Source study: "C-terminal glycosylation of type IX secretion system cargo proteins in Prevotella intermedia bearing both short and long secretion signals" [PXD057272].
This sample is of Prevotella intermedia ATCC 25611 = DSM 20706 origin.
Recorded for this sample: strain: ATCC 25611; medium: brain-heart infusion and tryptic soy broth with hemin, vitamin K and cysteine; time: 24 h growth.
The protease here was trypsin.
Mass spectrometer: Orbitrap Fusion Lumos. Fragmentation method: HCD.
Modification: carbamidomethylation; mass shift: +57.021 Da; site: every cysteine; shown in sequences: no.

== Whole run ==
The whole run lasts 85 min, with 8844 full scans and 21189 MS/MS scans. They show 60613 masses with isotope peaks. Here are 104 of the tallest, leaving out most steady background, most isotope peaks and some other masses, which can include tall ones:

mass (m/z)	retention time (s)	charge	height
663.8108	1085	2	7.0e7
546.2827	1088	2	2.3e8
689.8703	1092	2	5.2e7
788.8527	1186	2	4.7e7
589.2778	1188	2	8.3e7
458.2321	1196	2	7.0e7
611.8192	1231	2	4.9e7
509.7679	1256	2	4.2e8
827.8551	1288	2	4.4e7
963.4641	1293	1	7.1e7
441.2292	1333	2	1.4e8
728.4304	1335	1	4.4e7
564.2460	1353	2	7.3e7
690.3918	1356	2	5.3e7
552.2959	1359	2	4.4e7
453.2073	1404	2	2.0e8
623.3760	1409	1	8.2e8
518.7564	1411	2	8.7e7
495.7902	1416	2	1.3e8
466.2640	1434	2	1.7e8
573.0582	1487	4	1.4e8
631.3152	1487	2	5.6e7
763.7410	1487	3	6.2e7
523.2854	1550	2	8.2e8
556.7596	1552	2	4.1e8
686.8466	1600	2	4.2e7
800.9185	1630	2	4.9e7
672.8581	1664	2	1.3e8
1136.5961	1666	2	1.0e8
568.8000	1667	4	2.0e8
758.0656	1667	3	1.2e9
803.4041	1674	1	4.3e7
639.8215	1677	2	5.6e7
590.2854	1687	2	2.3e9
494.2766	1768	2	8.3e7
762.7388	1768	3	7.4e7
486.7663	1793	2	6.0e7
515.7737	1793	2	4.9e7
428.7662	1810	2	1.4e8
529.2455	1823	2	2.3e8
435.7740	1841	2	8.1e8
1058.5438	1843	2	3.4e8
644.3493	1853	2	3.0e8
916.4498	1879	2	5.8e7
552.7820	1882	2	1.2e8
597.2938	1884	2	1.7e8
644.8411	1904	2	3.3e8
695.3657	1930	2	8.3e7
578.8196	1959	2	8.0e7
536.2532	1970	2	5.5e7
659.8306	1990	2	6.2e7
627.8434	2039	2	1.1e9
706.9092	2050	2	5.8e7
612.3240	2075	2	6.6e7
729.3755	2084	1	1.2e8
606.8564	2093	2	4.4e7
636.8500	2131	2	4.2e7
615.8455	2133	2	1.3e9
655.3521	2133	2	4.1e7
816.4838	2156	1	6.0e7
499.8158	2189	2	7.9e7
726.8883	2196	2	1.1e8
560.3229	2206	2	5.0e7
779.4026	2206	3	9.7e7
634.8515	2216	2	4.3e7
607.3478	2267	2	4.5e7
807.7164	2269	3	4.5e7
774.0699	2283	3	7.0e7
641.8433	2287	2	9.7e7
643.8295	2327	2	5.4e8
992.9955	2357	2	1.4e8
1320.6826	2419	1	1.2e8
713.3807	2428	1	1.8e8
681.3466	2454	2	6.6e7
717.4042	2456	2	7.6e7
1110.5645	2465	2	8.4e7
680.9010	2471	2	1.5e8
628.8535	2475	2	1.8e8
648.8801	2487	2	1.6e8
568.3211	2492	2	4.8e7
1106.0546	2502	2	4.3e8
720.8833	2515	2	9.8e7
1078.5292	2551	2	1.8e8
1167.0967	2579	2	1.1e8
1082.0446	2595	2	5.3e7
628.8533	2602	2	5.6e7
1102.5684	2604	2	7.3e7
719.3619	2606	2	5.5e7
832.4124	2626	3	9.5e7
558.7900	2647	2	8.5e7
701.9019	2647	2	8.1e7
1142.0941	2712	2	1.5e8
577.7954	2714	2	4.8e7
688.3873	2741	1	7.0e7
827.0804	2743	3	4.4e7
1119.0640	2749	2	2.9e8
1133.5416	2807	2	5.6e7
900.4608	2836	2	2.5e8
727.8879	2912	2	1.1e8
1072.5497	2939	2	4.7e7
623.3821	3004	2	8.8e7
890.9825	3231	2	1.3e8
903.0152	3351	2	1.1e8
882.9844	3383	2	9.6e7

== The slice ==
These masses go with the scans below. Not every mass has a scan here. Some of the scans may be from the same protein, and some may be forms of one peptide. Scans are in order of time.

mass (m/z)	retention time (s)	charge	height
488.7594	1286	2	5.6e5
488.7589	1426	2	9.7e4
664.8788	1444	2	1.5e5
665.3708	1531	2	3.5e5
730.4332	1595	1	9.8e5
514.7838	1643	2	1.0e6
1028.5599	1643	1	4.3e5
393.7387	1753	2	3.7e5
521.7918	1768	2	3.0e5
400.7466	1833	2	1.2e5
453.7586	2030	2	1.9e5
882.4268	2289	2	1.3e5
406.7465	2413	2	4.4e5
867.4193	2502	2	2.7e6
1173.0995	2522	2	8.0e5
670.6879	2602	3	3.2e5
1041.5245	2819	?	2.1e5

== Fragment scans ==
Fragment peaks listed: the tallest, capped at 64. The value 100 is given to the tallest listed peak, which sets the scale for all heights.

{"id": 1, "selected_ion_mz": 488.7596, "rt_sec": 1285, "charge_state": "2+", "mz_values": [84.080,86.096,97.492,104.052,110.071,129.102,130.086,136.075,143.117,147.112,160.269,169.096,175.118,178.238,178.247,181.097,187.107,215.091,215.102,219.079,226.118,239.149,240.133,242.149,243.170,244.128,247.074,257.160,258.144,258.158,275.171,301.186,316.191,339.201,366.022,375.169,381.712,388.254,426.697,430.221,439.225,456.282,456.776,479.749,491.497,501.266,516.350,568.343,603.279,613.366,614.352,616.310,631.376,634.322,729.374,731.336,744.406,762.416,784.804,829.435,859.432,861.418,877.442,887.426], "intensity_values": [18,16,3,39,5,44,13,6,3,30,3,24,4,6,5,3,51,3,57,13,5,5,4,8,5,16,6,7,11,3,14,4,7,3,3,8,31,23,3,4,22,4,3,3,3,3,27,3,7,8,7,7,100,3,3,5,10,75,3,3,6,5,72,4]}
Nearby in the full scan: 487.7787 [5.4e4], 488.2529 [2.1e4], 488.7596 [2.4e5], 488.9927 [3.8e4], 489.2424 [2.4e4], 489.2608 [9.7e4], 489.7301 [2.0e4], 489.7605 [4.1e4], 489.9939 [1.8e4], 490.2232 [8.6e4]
Fragment matches:
* 84.080 = immonium K-NH3
* 86.096 = immonium L/I
* 104.052 = immonium M
* 129.102 = y_1-H2O
* 130.086 = y_1-NH3
* 147.112 = y_1
* 187.107 = a_2
* 215.102 = b_2
* 219.079 = internal DM-CO
* 242.149 = internal LQ
* 244.128 = internal DK
* 247.074 = internal DM
* 257.160 = y_2-H2O
* 258.144 = y_2-NH3
* 275.171 = y_2
* 316.191 = y_5(2+)
* 375.169 = internal MDK
* 381.712 = y_6(2+)
* 388.254 = y_3
* 430.221 = y_7-H2O(2+)
* 439.225 = y_7(2+)
* 479.749 = prec-H2O(2+)
* 516.350 = y_4
* 613.366 = y_5-H2O
* 614.352 = y_5-NH3
* 631.376 = y_5
* 744.406 = y_6-H2O
* 762.416 = y_6
* 859.432 = y_7-H2O
* 877.442 = y_7
Best candidate: VDMDKLQK
Chance of being right: 99%
Other possibilities: none
From: Peptidase M16 (CTI16_00765, A0AAJ3RJ54)

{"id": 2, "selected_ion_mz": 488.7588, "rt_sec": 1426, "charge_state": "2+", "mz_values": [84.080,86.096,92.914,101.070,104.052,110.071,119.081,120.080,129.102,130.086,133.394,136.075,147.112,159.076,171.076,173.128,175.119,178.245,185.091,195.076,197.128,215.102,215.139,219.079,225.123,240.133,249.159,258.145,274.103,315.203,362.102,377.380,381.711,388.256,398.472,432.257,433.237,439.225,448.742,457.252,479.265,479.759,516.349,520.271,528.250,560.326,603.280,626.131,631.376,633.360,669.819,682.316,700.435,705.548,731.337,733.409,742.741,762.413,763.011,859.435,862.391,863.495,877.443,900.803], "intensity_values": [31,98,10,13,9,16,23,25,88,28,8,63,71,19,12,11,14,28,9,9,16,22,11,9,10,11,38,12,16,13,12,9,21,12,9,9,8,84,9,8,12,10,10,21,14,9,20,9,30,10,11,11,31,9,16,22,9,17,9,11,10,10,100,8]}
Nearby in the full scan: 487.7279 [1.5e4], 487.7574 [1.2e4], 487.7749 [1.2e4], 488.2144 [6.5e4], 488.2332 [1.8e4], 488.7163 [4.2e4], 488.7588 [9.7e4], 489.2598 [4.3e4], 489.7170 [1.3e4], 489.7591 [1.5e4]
The same precursor as scan 1, but 2 min later. Recurring here: that scan's y_1, y_3, y_4, y_5, y_6, y_6(2+), y_7 and y_7(2+).
Fragment matches:
* 84.080 = immonium K-NH3
* 86.096 = immonium L/I
* 101.070 = immonium Q
* 104.052 = immonium M
* 129.102 = y_1-H2O
* 130.086 = y_1-NH3
* 147.112 = y_1
* 215.102 = b_2
* 258.145 = y_2-NH3
* 362.102 = internal DMD
* 381.711 = y_6(2+)
* 388.256 = y_3
* 439.225 = y_7(2+)
* 479.759 = prec-H2O(2+)
* 516.349 = y_4
* 631.376 = y_5
* 762.413 = y_6
* 859.435 = y_7-H2O
* 877.443 = y_7
Best candidate: VDMDKLQK
Chance of being right: 99%
Other possibilities: none
From: Peptidase M16 (CTI16_00765, A0AAJ3RJ54)

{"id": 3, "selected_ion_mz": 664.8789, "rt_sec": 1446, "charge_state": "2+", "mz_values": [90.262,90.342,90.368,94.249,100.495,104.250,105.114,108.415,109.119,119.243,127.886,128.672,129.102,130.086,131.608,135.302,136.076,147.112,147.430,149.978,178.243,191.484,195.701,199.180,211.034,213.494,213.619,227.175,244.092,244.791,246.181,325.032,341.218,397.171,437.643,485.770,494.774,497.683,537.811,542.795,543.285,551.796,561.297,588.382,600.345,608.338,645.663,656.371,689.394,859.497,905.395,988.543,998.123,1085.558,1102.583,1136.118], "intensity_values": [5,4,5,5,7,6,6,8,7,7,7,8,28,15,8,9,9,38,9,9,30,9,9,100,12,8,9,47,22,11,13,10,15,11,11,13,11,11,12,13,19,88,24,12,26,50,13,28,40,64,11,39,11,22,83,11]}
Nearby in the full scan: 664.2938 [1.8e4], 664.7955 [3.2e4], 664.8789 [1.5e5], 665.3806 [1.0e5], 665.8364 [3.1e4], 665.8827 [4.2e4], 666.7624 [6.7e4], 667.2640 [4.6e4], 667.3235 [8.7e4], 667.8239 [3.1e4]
Fragment matches:
* 129.102 = y_1-H2O
* 130.086 = y_1-NH3
* 147.112 = y_1
* 199.180 = a_2
* 227.175 = b_2
* 244.092 = internal NE
* 246.181 = y_2
* 341.218 = b_3
* 485.770 = y_9-H2O(2+)
* 494.774 = y_9(2+)
* 542.795 = y_10-H2O(2+)
* 543.285 = y_5-H2O
* 551.796 = y_10(2+)
* 561.297 = y_5
* 608.338 = y_11(2+)
* 656.371 = prec-NH3(2+)
* 689.394 = y_6
* 859.497 = y_8
* 988.543 = y_9
* 1085.558 = y_10-NH3
* 1102.583 = y_10
Best candidate: LLNEGIKNNSVK
Chance of being right: 99%
Other possibilities: none
From: Peptidase M16 (CTI16_00765, A0AAJ3RJ54)

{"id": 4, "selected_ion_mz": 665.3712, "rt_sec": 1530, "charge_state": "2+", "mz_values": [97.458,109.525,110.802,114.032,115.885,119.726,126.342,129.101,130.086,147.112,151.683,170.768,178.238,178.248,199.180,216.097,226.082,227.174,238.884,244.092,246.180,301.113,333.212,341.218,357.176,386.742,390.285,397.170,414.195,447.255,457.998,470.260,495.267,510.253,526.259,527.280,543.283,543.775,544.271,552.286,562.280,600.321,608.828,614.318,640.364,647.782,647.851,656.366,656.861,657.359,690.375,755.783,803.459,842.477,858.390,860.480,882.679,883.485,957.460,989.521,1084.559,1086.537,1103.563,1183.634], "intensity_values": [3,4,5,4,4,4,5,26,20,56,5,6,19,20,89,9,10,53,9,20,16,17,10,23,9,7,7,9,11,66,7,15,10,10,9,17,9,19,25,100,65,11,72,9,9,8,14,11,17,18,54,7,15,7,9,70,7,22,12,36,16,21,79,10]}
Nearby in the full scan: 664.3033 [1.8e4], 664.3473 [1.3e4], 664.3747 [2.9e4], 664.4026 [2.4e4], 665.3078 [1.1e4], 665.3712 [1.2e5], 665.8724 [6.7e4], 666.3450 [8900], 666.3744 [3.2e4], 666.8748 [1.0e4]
Relative to scan 3, the neutral mass is about 0.98 Da heavier. The peaks in common include scan 3's b_2, b_3, y_1 and y_2. Moved by the same mass, divided by the ion's charge: that scan's y_5 to 562.280, y_6 to 690.375, y_8 to 860.480, y_9 to 989.521, y_9(2+) to 495.267.
Fragment matches:
* 129.101 = y_1-H2O
* 130.086 = y_1-NH3
* 147.112 = y_1
* 199.180 = a_2
* 216.097 = internal NE-CO
* 226.082 = internal NE-H2O
* 227.174 = b_2
* 244.092 = internal NE
* 246.180 = y_2
* 301.113 = internal NEG
* 333.212 = y_3
* 341.218 = b_3
* 357.176 = internal LNE
* 414.195 = internal LNEG
* 447.255 = y_4
* 470.260 = b_4
* 495.267 = y_9(2+)
* 510.253 = b_5-NH3
* 527.280 = b_5
* 543.283 = y_10-H2O(2+)
* 543.775 = y_10-NH3(2+)
* 544.271 = y_5-H2O
* 552.286 = y_10(2+)
* 562.280 = y_5
* 600.321 = y_11-NH3(2+)
* 608.828 = y_11(2+)
* 640.364 = b_6
* 656.366 = prec-H2O(2+)
* 656.861 = prec-NH3(2+)
* 657.359 = prec-NH3(2+) M+1
* 690.375 = y_6
* 803.459 = y_7
* 842.477 = y_8-H2O
* 860.480 = y_8
* 883.485 = b_8
* 989.521 = y_9
* 1084.559 = b_10
* 1086.537 = y_10-NH3
* 1103.563 = y_10
* 1183.634 = b_11
Best candidate: LLNEGIKN[+0.9840]NSVK
Chance of being right: 99%
Other possibilities: none
From: Peptidase M16 (CTI16_00765, A0AAJ3RJ54)

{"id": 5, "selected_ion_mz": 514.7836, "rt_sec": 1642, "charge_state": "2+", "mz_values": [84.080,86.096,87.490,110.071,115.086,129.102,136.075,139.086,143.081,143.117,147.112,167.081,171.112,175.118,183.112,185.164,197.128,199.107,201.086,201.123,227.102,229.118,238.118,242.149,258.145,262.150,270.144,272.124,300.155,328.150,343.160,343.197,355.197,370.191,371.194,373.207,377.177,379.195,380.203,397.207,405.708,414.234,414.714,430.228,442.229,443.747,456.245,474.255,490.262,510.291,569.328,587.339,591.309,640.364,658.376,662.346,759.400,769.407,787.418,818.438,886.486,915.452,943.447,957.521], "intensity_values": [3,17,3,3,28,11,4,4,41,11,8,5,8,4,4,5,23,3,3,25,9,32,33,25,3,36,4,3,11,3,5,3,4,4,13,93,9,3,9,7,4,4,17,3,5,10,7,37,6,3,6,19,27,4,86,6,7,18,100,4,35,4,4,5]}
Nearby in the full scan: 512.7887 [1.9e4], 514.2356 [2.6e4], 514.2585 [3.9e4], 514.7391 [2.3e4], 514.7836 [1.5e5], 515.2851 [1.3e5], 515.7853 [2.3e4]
Fragment matches:
* 84.080 = immonium K-NH3
* 86.096 = immonium L/I
* 115.086 = a_2
* 129.102 = y_1-H2O
* 143.081 = b_2
* 143.117 = internal AV-CO
* 147.112 = y_1
* 171.112 = internal AV
* 199.107 = internal TP
* 201.086 = internal EA
* 201.123 = internal VE-CO
* 227.102 = internal PE
* 229.118 = internal VE
* 242.149 = b_3
* 258.145 = y_2-H2O
* 300.155 = internal AVE
* 328.150 = internal TPE
* 343.197 = a_4
* 355.197 = y_3-H2O
* 371.194 = b_4
* 373.207 = y_3
* 414.234 = a_5
* 442.229 = b_5
* 443.747 = y_8(2+)
* 456.245 = y_4-H2O
* 474.255 = y_4
* 569.328 = y_5-H2O
* 587.339 = y_5
* 640.364 = y_6-H2O
* 658.376 = y_6
* 769.407 = y_7-H2O
* 787.418 = y_7
* 886.486 = y_8
* 957.521 = y_9
Best candidate: AAVEALTPEK
Chance of being right: 99%
Other possibilities: none
From: Peptidase M16 (CTI16_00765, A0AAJ3RJ54)

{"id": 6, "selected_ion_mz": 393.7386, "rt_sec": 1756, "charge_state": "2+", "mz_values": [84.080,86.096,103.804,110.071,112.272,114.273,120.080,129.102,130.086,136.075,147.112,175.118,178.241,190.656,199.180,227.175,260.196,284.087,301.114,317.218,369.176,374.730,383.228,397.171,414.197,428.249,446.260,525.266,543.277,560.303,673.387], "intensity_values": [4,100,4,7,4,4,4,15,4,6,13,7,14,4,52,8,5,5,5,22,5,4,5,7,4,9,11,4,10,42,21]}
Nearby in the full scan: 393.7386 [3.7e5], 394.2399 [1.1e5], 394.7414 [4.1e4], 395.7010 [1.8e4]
Relative to scan 3, this peptide measures about 542.28 Da lighter. Recurring here: that scan's b_2 and y_1. Moved by the same mass: scan 3's y_8 to 317.218 (y_3 here), y_9 to 446.260 (y_4 here), y_10 to 560.303 (y_5 here).
Fragment matches:
* 84.080 = immonium K-NH3
* 86.096 = immonium L/I
* 129.102 = y_1-H2O
* 130.086 = y_1-NH3
* 147.112 = y_1
* 199.180 = a_2
* 227.175 = b_2
* 260.196 = y_2
* 301.114 = internal NEG
* 317.218 = y_3
* 414.197 = internal LNEG
* 428.249 = y_4-H2O
* 446.260 = y_4
* 543.277 = y_5-NH3
* 560.303 = y_5
* 673.387 = y_6
Best candidate: LLNEGIK
Chance of being right: 99%
Other possibilities: none
From: Peptidase M16 (CTI16_00765, A0AAJ3RJ54)

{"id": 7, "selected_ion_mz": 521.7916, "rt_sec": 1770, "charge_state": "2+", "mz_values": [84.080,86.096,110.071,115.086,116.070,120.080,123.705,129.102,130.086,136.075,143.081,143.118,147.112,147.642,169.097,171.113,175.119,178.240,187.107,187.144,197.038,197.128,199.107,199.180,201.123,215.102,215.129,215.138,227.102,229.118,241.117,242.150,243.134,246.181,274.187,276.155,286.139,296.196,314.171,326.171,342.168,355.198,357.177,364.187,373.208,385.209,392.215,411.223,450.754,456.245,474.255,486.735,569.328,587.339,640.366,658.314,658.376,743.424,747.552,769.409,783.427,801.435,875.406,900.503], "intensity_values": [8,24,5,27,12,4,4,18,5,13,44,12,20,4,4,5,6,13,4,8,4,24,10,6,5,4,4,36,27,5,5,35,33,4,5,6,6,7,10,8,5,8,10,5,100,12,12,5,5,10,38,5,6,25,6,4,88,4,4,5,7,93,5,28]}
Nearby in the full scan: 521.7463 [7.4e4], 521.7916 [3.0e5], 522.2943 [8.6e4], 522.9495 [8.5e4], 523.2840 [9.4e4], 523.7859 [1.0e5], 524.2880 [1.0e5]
Relative to scan 5, this peptide measures about 14.02 Da heavier. Shared peaks include that scan's b_2, b_3, y_1, y_3, y_4, y_5 and y_6. Shifted by that mass, divided by the ion's charge: that scan's b_4 to 385.209, b_5 to 456.245, y_7 to 801.435, y_8 to 900.503, y_8(2+) to 450.754.
Fragment matches:
* 84.080 = immonium K-NH3
* 86.096 = immonium L/I
* 115.086 = a_2
* 129.102 = y_1-H2O
* 130.086 = y_1-NH3
* 143.081 = b_2
* 143.118 = internal AV-CO
* 147.112 = y_1
* 171.113 = internal AV
* 187.107 = internal E[+14.0157]A-CO
* 187.144 = internal LT-CO
* 197.128 = internal LT-H2O
* 199.107 = internal TP
* 215.102 = internal E[+14.0157]A
* 215.138 = internal LT
* 227.102 = internal PE
* 242.150 = b_3
* 243.134 = internal VE[+14.0157]
* 276.155 = y_2
* 314.171 = internal AVE[+14.0157]
* 355.198 = y_3-H2O
* 373.208 = y_3
* 385.209 = b_4
* 392.215 = y_7-H2O(2+)
* 450.754 = y_8(2+)
* 456.245 = b_5
* 474.255 = y_4
* 569.328 = b_6
* 587.339 = y_5
* 640.366 = y_6-H2O
* 658.376 = y_6
* 783.427 = y_7-H2O
* 801.435 = y_7
* 900.503 = y_8
Best candidate: AAVE[+14.0157]ALTPEK
Chance of being right: 90%
Other possibilities: none
From: Peptidase M16 (CTI16_00765, A0AAJ3RJ54)

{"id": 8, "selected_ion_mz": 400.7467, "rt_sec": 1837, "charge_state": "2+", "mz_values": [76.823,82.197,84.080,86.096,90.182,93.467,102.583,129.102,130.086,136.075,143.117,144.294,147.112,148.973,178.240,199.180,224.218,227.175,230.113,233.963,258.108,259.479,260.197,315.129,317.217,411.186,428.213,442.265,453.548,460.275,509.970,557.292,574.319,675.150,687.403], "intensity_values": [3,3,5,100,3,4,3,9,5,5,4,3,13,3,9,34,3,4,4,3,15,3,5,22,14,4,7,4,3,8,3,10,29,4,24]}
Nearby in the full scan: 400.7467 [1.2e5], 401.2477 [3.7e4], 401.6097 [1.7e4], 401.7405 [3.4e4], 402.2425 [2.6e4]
Compared with scan 6, this peptide measures about 14.02 Da heavier. The peaks in common include scan 6's b_2, y_1, y_2 and y_3. Moved by the same mass: that scan's y_4 to 460.275, y_5 to 574.319, y_6 to 687.403.
Fragment matches:
* 84.080 = immonium K-NH3
* 86.096 = immonium L/I
* 129.102 = y_1-H2O
* 130.086 = y_1-NH3
* 147.112 = y_1
* 199.180 = a_2
* 227.175 = b_2
* 230.113 = internal NE[+14.0157]-CO
* 258.108 = internal NE[+14.0157]
* 260.197 = y_2
* 315.129 = internal NE[+14.0157]G
* 317.217 = y_3
* 428.213 = internal LNE[+14.0157]G
* 442.265 = y_4-H2O
* 460.275 = y_4
* 557.292 = y_5-NH3
* 574.319 = y_5
* 687.403 = y_6
Best candidate: LLNE[+14.0157]GIK
Chance of being right: 90%
Other possibilities: none
From: Peptidase M16 (CTI16_00765, A0AAJ3RJ54)

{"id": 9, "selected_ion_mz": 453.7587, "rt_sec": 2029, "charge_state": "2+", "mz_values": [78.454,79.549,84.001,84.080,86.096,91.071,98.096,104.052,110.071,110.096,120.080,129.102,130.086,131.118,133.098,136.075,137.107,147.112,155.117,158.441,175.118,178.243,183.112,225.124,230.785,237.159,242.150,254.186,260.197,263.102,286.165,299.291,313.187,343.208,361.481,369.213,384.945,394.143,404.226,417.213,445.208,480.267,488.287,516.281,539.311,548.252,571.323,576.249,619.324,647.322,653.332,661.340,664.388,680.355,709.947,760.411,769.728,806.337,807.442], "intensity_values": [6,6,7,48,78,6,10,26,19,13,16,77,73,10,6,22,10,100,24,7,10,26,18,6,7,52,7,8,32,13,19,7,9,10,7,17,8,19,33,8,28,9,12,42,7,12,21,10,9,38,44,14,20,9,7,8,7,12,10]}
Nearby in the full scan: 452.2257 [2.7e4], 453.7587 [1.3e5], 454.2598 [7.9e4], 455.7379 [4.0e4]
Fragment matches: no assignments
Best candidate: unidentified

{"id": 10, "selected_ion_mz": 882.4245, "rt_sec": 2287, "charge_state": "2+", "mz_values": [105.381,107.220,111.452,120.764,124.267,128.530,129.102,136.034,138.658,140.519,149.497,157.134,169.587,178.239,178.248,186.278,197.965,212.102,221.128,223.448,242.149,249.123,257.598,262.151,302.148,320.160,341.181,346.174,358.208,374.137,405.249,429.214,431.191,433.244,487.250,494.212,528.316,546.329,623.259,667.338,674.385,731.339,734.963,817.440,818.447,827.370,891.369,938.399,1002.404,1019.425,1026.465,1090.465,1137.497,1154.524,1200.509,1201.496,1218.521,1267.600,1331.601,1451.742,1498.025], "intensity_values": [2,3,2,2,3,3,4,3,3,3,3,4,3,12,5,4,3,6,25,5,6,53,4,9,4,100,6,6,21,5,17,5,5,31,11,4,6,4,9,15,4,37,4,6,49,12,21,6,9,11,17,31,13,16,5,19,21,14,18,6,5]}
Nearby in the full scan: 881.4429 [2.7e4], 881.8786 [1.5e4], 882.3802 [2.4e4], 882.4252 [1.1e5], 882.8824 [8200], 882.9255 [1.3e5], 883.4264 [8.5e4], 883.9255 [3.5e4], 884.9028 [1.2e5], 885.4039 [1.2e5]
Fragment matches: no assignments
Best candidate: unidentified

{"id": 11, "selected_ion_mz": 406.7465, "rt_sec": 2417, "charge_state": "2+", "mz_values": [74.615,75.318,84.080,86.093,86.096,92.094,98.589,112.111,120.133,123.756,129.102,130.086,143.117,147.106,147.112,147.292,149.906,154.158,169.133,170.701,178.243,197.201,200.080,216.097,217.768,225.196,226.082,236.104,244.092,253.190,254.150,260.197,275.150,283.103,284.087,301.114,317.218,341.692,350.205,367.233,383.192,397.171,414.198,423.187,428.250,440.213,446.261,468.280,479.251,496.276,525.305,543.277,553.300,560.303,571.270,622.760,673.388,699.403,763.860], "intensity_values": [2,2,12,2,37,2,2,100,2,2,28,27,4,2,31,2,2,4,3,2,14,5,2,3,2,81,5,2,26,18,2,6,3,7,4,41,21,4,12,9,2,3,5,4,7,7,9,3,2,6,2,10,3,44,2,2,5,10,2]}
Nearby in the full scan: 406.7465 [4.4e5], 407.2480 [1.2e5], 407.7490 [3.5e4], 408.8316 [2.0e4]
Against scan 6, the neutral mass is about 26.02 Da heavier. Shared peaks include that scan's y_1, y_2, y_3, y_4, y_5 and y_6. Shifted by that mass: that scan's b_2 to 253.190.
Fragment matches:
* 84.080 = immonium K-NH3
* 86.096 = immonium L/I
* 112.111 = a_1
* 129.102 = y_1-H2O
* 130.086 = y_1-NH3
* 147.112 = y_1
* 216.097 = internal NE-CO
* 225.196 = a_2
* 226.082 = internal NE-H2O
* 244.092 = internal NE
* 253.190 = b_2
* 260.197 = y_2
* 283.103 = internal NEG-H2O
* 301.114 = internal NEG
* 317.218 = y_3
* 350.205 = b_3-NH3
* 367.233 = b_3
* 414.198 = internal LNEG
* 428.250 = y_4-H2O
* 446.261 = y_4
* 468.280 = a_4
* 479.251 = b_4-NH3
* 496.276 = b_4
* 525.305 = a_5
* 543.277 = y_5-NH3
* 553.300 = b_5
* 560.303 = y_5
* 673.388 = y_6
Best candidate: [+26.0157]-LLNEGIK
Chance of being right: 80%
Other possibilities: none
From: Peptidase M16 (CTI16_00765, A0AAJ3RJ54), if the peptide is right

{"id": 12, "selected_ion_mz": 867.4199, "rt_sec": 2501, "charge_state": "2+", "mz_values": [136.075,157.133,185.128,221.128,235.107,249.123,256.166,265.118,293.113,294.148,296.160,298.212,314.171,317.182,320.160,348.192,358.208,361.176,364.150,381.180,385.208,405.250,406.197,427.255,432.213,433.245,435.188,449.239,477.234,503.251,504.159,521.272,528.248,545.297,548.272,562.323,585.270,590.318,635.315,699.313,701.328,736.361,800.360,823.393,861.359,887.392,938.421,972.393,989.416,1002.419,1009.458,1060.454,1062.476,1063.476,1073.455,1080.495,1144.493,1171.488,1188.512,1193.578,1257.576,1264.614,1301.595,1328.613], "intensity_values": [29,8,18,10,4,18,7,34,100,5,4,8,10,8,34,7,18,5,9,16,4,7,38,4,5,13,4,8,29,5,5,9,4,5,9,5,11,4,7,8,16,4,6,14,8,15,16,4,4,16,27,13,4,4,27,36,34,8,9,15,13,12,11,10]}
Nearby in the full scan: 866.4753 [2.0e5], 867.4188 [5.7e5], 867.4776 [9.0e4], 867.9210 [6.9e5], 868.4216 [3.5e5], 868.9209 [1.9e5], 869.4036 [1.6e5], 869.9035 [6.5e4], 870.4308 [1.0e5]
Fragment matches:
* 221.128 = a_2
* 249.123 = b_2
* 320.160 = b_3
* 358.208 = y_3
* 405.250 = a_4
* 433.245 = b_4
* 701.328 = y_6
* 861.359 = y_7
* 972.393 = y_8-NH3
* 989.416 = y_8
* 1060.454 = y_9
* 1171.488 = y_10-NH3
* 1188.512 = y_10
* 1301.595 = y_11
Best candidate: TFAIIQAQCPMDPNK
Chance of being right: 99%
Other possibilities: none
From: Peptidase M16 (CTI16_00765, A0AAJ3RJ54)

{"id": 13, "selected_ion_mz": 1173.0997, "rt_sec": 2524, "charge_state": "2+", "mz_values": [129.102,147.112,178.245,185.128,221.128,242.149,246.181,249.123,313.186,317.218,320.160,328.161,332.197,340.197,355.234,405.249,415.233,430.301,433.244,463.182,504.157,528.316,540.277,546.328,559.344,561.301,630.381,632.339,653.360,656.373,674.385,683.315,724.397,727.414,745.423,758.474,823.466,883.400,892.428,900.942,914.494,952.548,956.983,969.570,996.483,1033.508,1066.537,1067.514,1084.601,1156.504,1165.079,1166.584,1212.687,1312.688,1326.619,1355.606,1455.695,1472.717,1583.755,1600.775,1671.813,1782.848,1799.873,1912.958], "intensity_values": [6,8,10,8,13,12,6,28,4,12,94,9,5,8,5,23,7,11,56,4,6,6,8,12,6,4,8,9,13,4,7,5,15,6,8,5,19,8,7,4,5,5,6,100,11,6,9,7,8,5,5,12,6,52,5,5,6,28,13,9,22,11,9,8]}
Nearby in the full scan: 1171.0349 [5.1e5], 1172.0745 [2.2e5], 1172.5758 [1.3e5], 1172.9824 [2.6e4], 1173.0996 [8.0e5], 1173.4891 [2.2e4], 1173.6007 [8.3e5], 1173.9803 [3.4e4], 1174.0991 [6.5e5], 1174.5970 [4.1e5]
Relative to scan 12, this peptide measures about 611.36 Da heavier. The peaks in common include scan 12's b_2, b_3 and b_4. Moved by the same mass: that scan's y_3 to 969.570 (y_9 here), y_6 to 1312.688 (y_12 here), y_7 to 1472.717 (y_13 here), y_8 to 1600.775 (y_14 here), y_9 to 1671.813 (y_15 here).
Fragment matches:
* 129.102 = y_1-H2O
* 147.112 = y_1
* 185.128 = internal AI
* 221.128 = a_2
* 242.149 = internal IQ
* 246.181 = y_2
* 249.123 = b_2
* 313.186 = internal IQA
* 317.218 = y_3
* 320.160 = b_3
* 328.161 = internal QAQ
* 332.197 = internal FAI
* 340.197 = internal PNK
* 355.234 = internal IIQ
* 405.249 = a_4
* 415.233 = b_4-H2O
* 430.301 = y_4
* 433.244 = b_4
* 504.157 = internal CPMD
* 528.316 = b_5-H2O
* 540.277 = internal PNKAE
* 546.328 = b_5
* 559.344 = y_5
* 630.381 = y_6
* 653.360 = internal PNKAEI
* 656.373 = b_6-H2O
* 674.385 = b_6
* 683.315 = internal PMDPNK
* 727.414 = b_7-H2O
* 745.423 = b_7
* 758.474 = y_7
* 952.548 = y_9-NH3
* 956.983 = y_17(2+)
* 969.570 = y_9
* 1033.508 = b_9
* 1084.601 = y_10
* 1312.688 = y_12
* 1472.717 = y_13
* 1583.755 = y_14-NH3
* 1600.775 = y_14
* 1671.813 = y_15
* 1782.848 = y_16-NH3
* 1799.873 = y_16
* 1912.958 = y_17
Best candidate: TFAIIQAQCPMDPNKAEIAVK
Chance of being right: 99%
Other possibilities: none
From: Peptidase M16 (CTI16_00765, A0AAJ3RJ54)

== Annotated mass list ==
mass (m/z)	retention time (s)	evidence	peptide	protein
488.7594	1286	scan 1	VDMDKLQK	Peptidase M16 (A0AAJ3RJ54)
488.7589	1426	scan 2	VDMDKLQK	Peptidase M16 (A0AAJ3RJ54)
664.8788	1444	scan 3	LLNEGIKNNSVK	Peptidase M16 (A0AAJ3RJ54)
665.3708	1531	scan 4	LLNEGIKN[+0.9840]NSVK	Peptidase M16 (A0AAJ3RJ54)
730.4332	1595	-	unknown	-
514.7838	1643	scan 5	AAVEALTPEK	Peptidase M16 (A0AAJ3RJ54)
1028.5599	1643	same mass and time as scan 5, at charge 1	AAVEALTPEK	Peptidase M16 (A0AAJ3RJ54)
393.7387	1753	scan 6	LLNEGIK	Peptidase M16 (A0AAJ3RJ54)
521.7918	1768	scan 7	AAVE[+14.0157]ALTPEK	Peptidase M16 (A0AAJ3RJ54)
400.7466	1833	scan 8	LLNE[+14.0157]GIK	Peptidase M16 (A0AAJ3RJ54)
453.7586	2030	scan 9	unknown	-
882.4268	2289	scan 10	unknown	-
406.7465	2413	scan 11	[+26.0157]-LLNEGIK (uncertain)	Peptidase M16 (A0AAJ3RJ54), if the peptide is right
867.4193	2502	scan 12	TFAIIQAQCPMDPNK	Peptidase M16 (A0AAJ3RJ54)
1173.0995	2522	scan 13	TFAIIQAQCPMDPNKAEIAVK	Peptidase M16 (A0AAJ3RJ54)
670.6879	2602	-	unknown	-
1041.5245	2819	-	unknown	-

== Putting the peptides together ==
- Scans 1, 2, 3, 4, 5, 6, 7, 8, 12 and 13: 6 peptides of Peptidase M16 (CTI16_00765, A0AAJ3RJ54). These scans cover residues 827-867 and 906-915 of its 938 residues. Scan 11 may belong here too.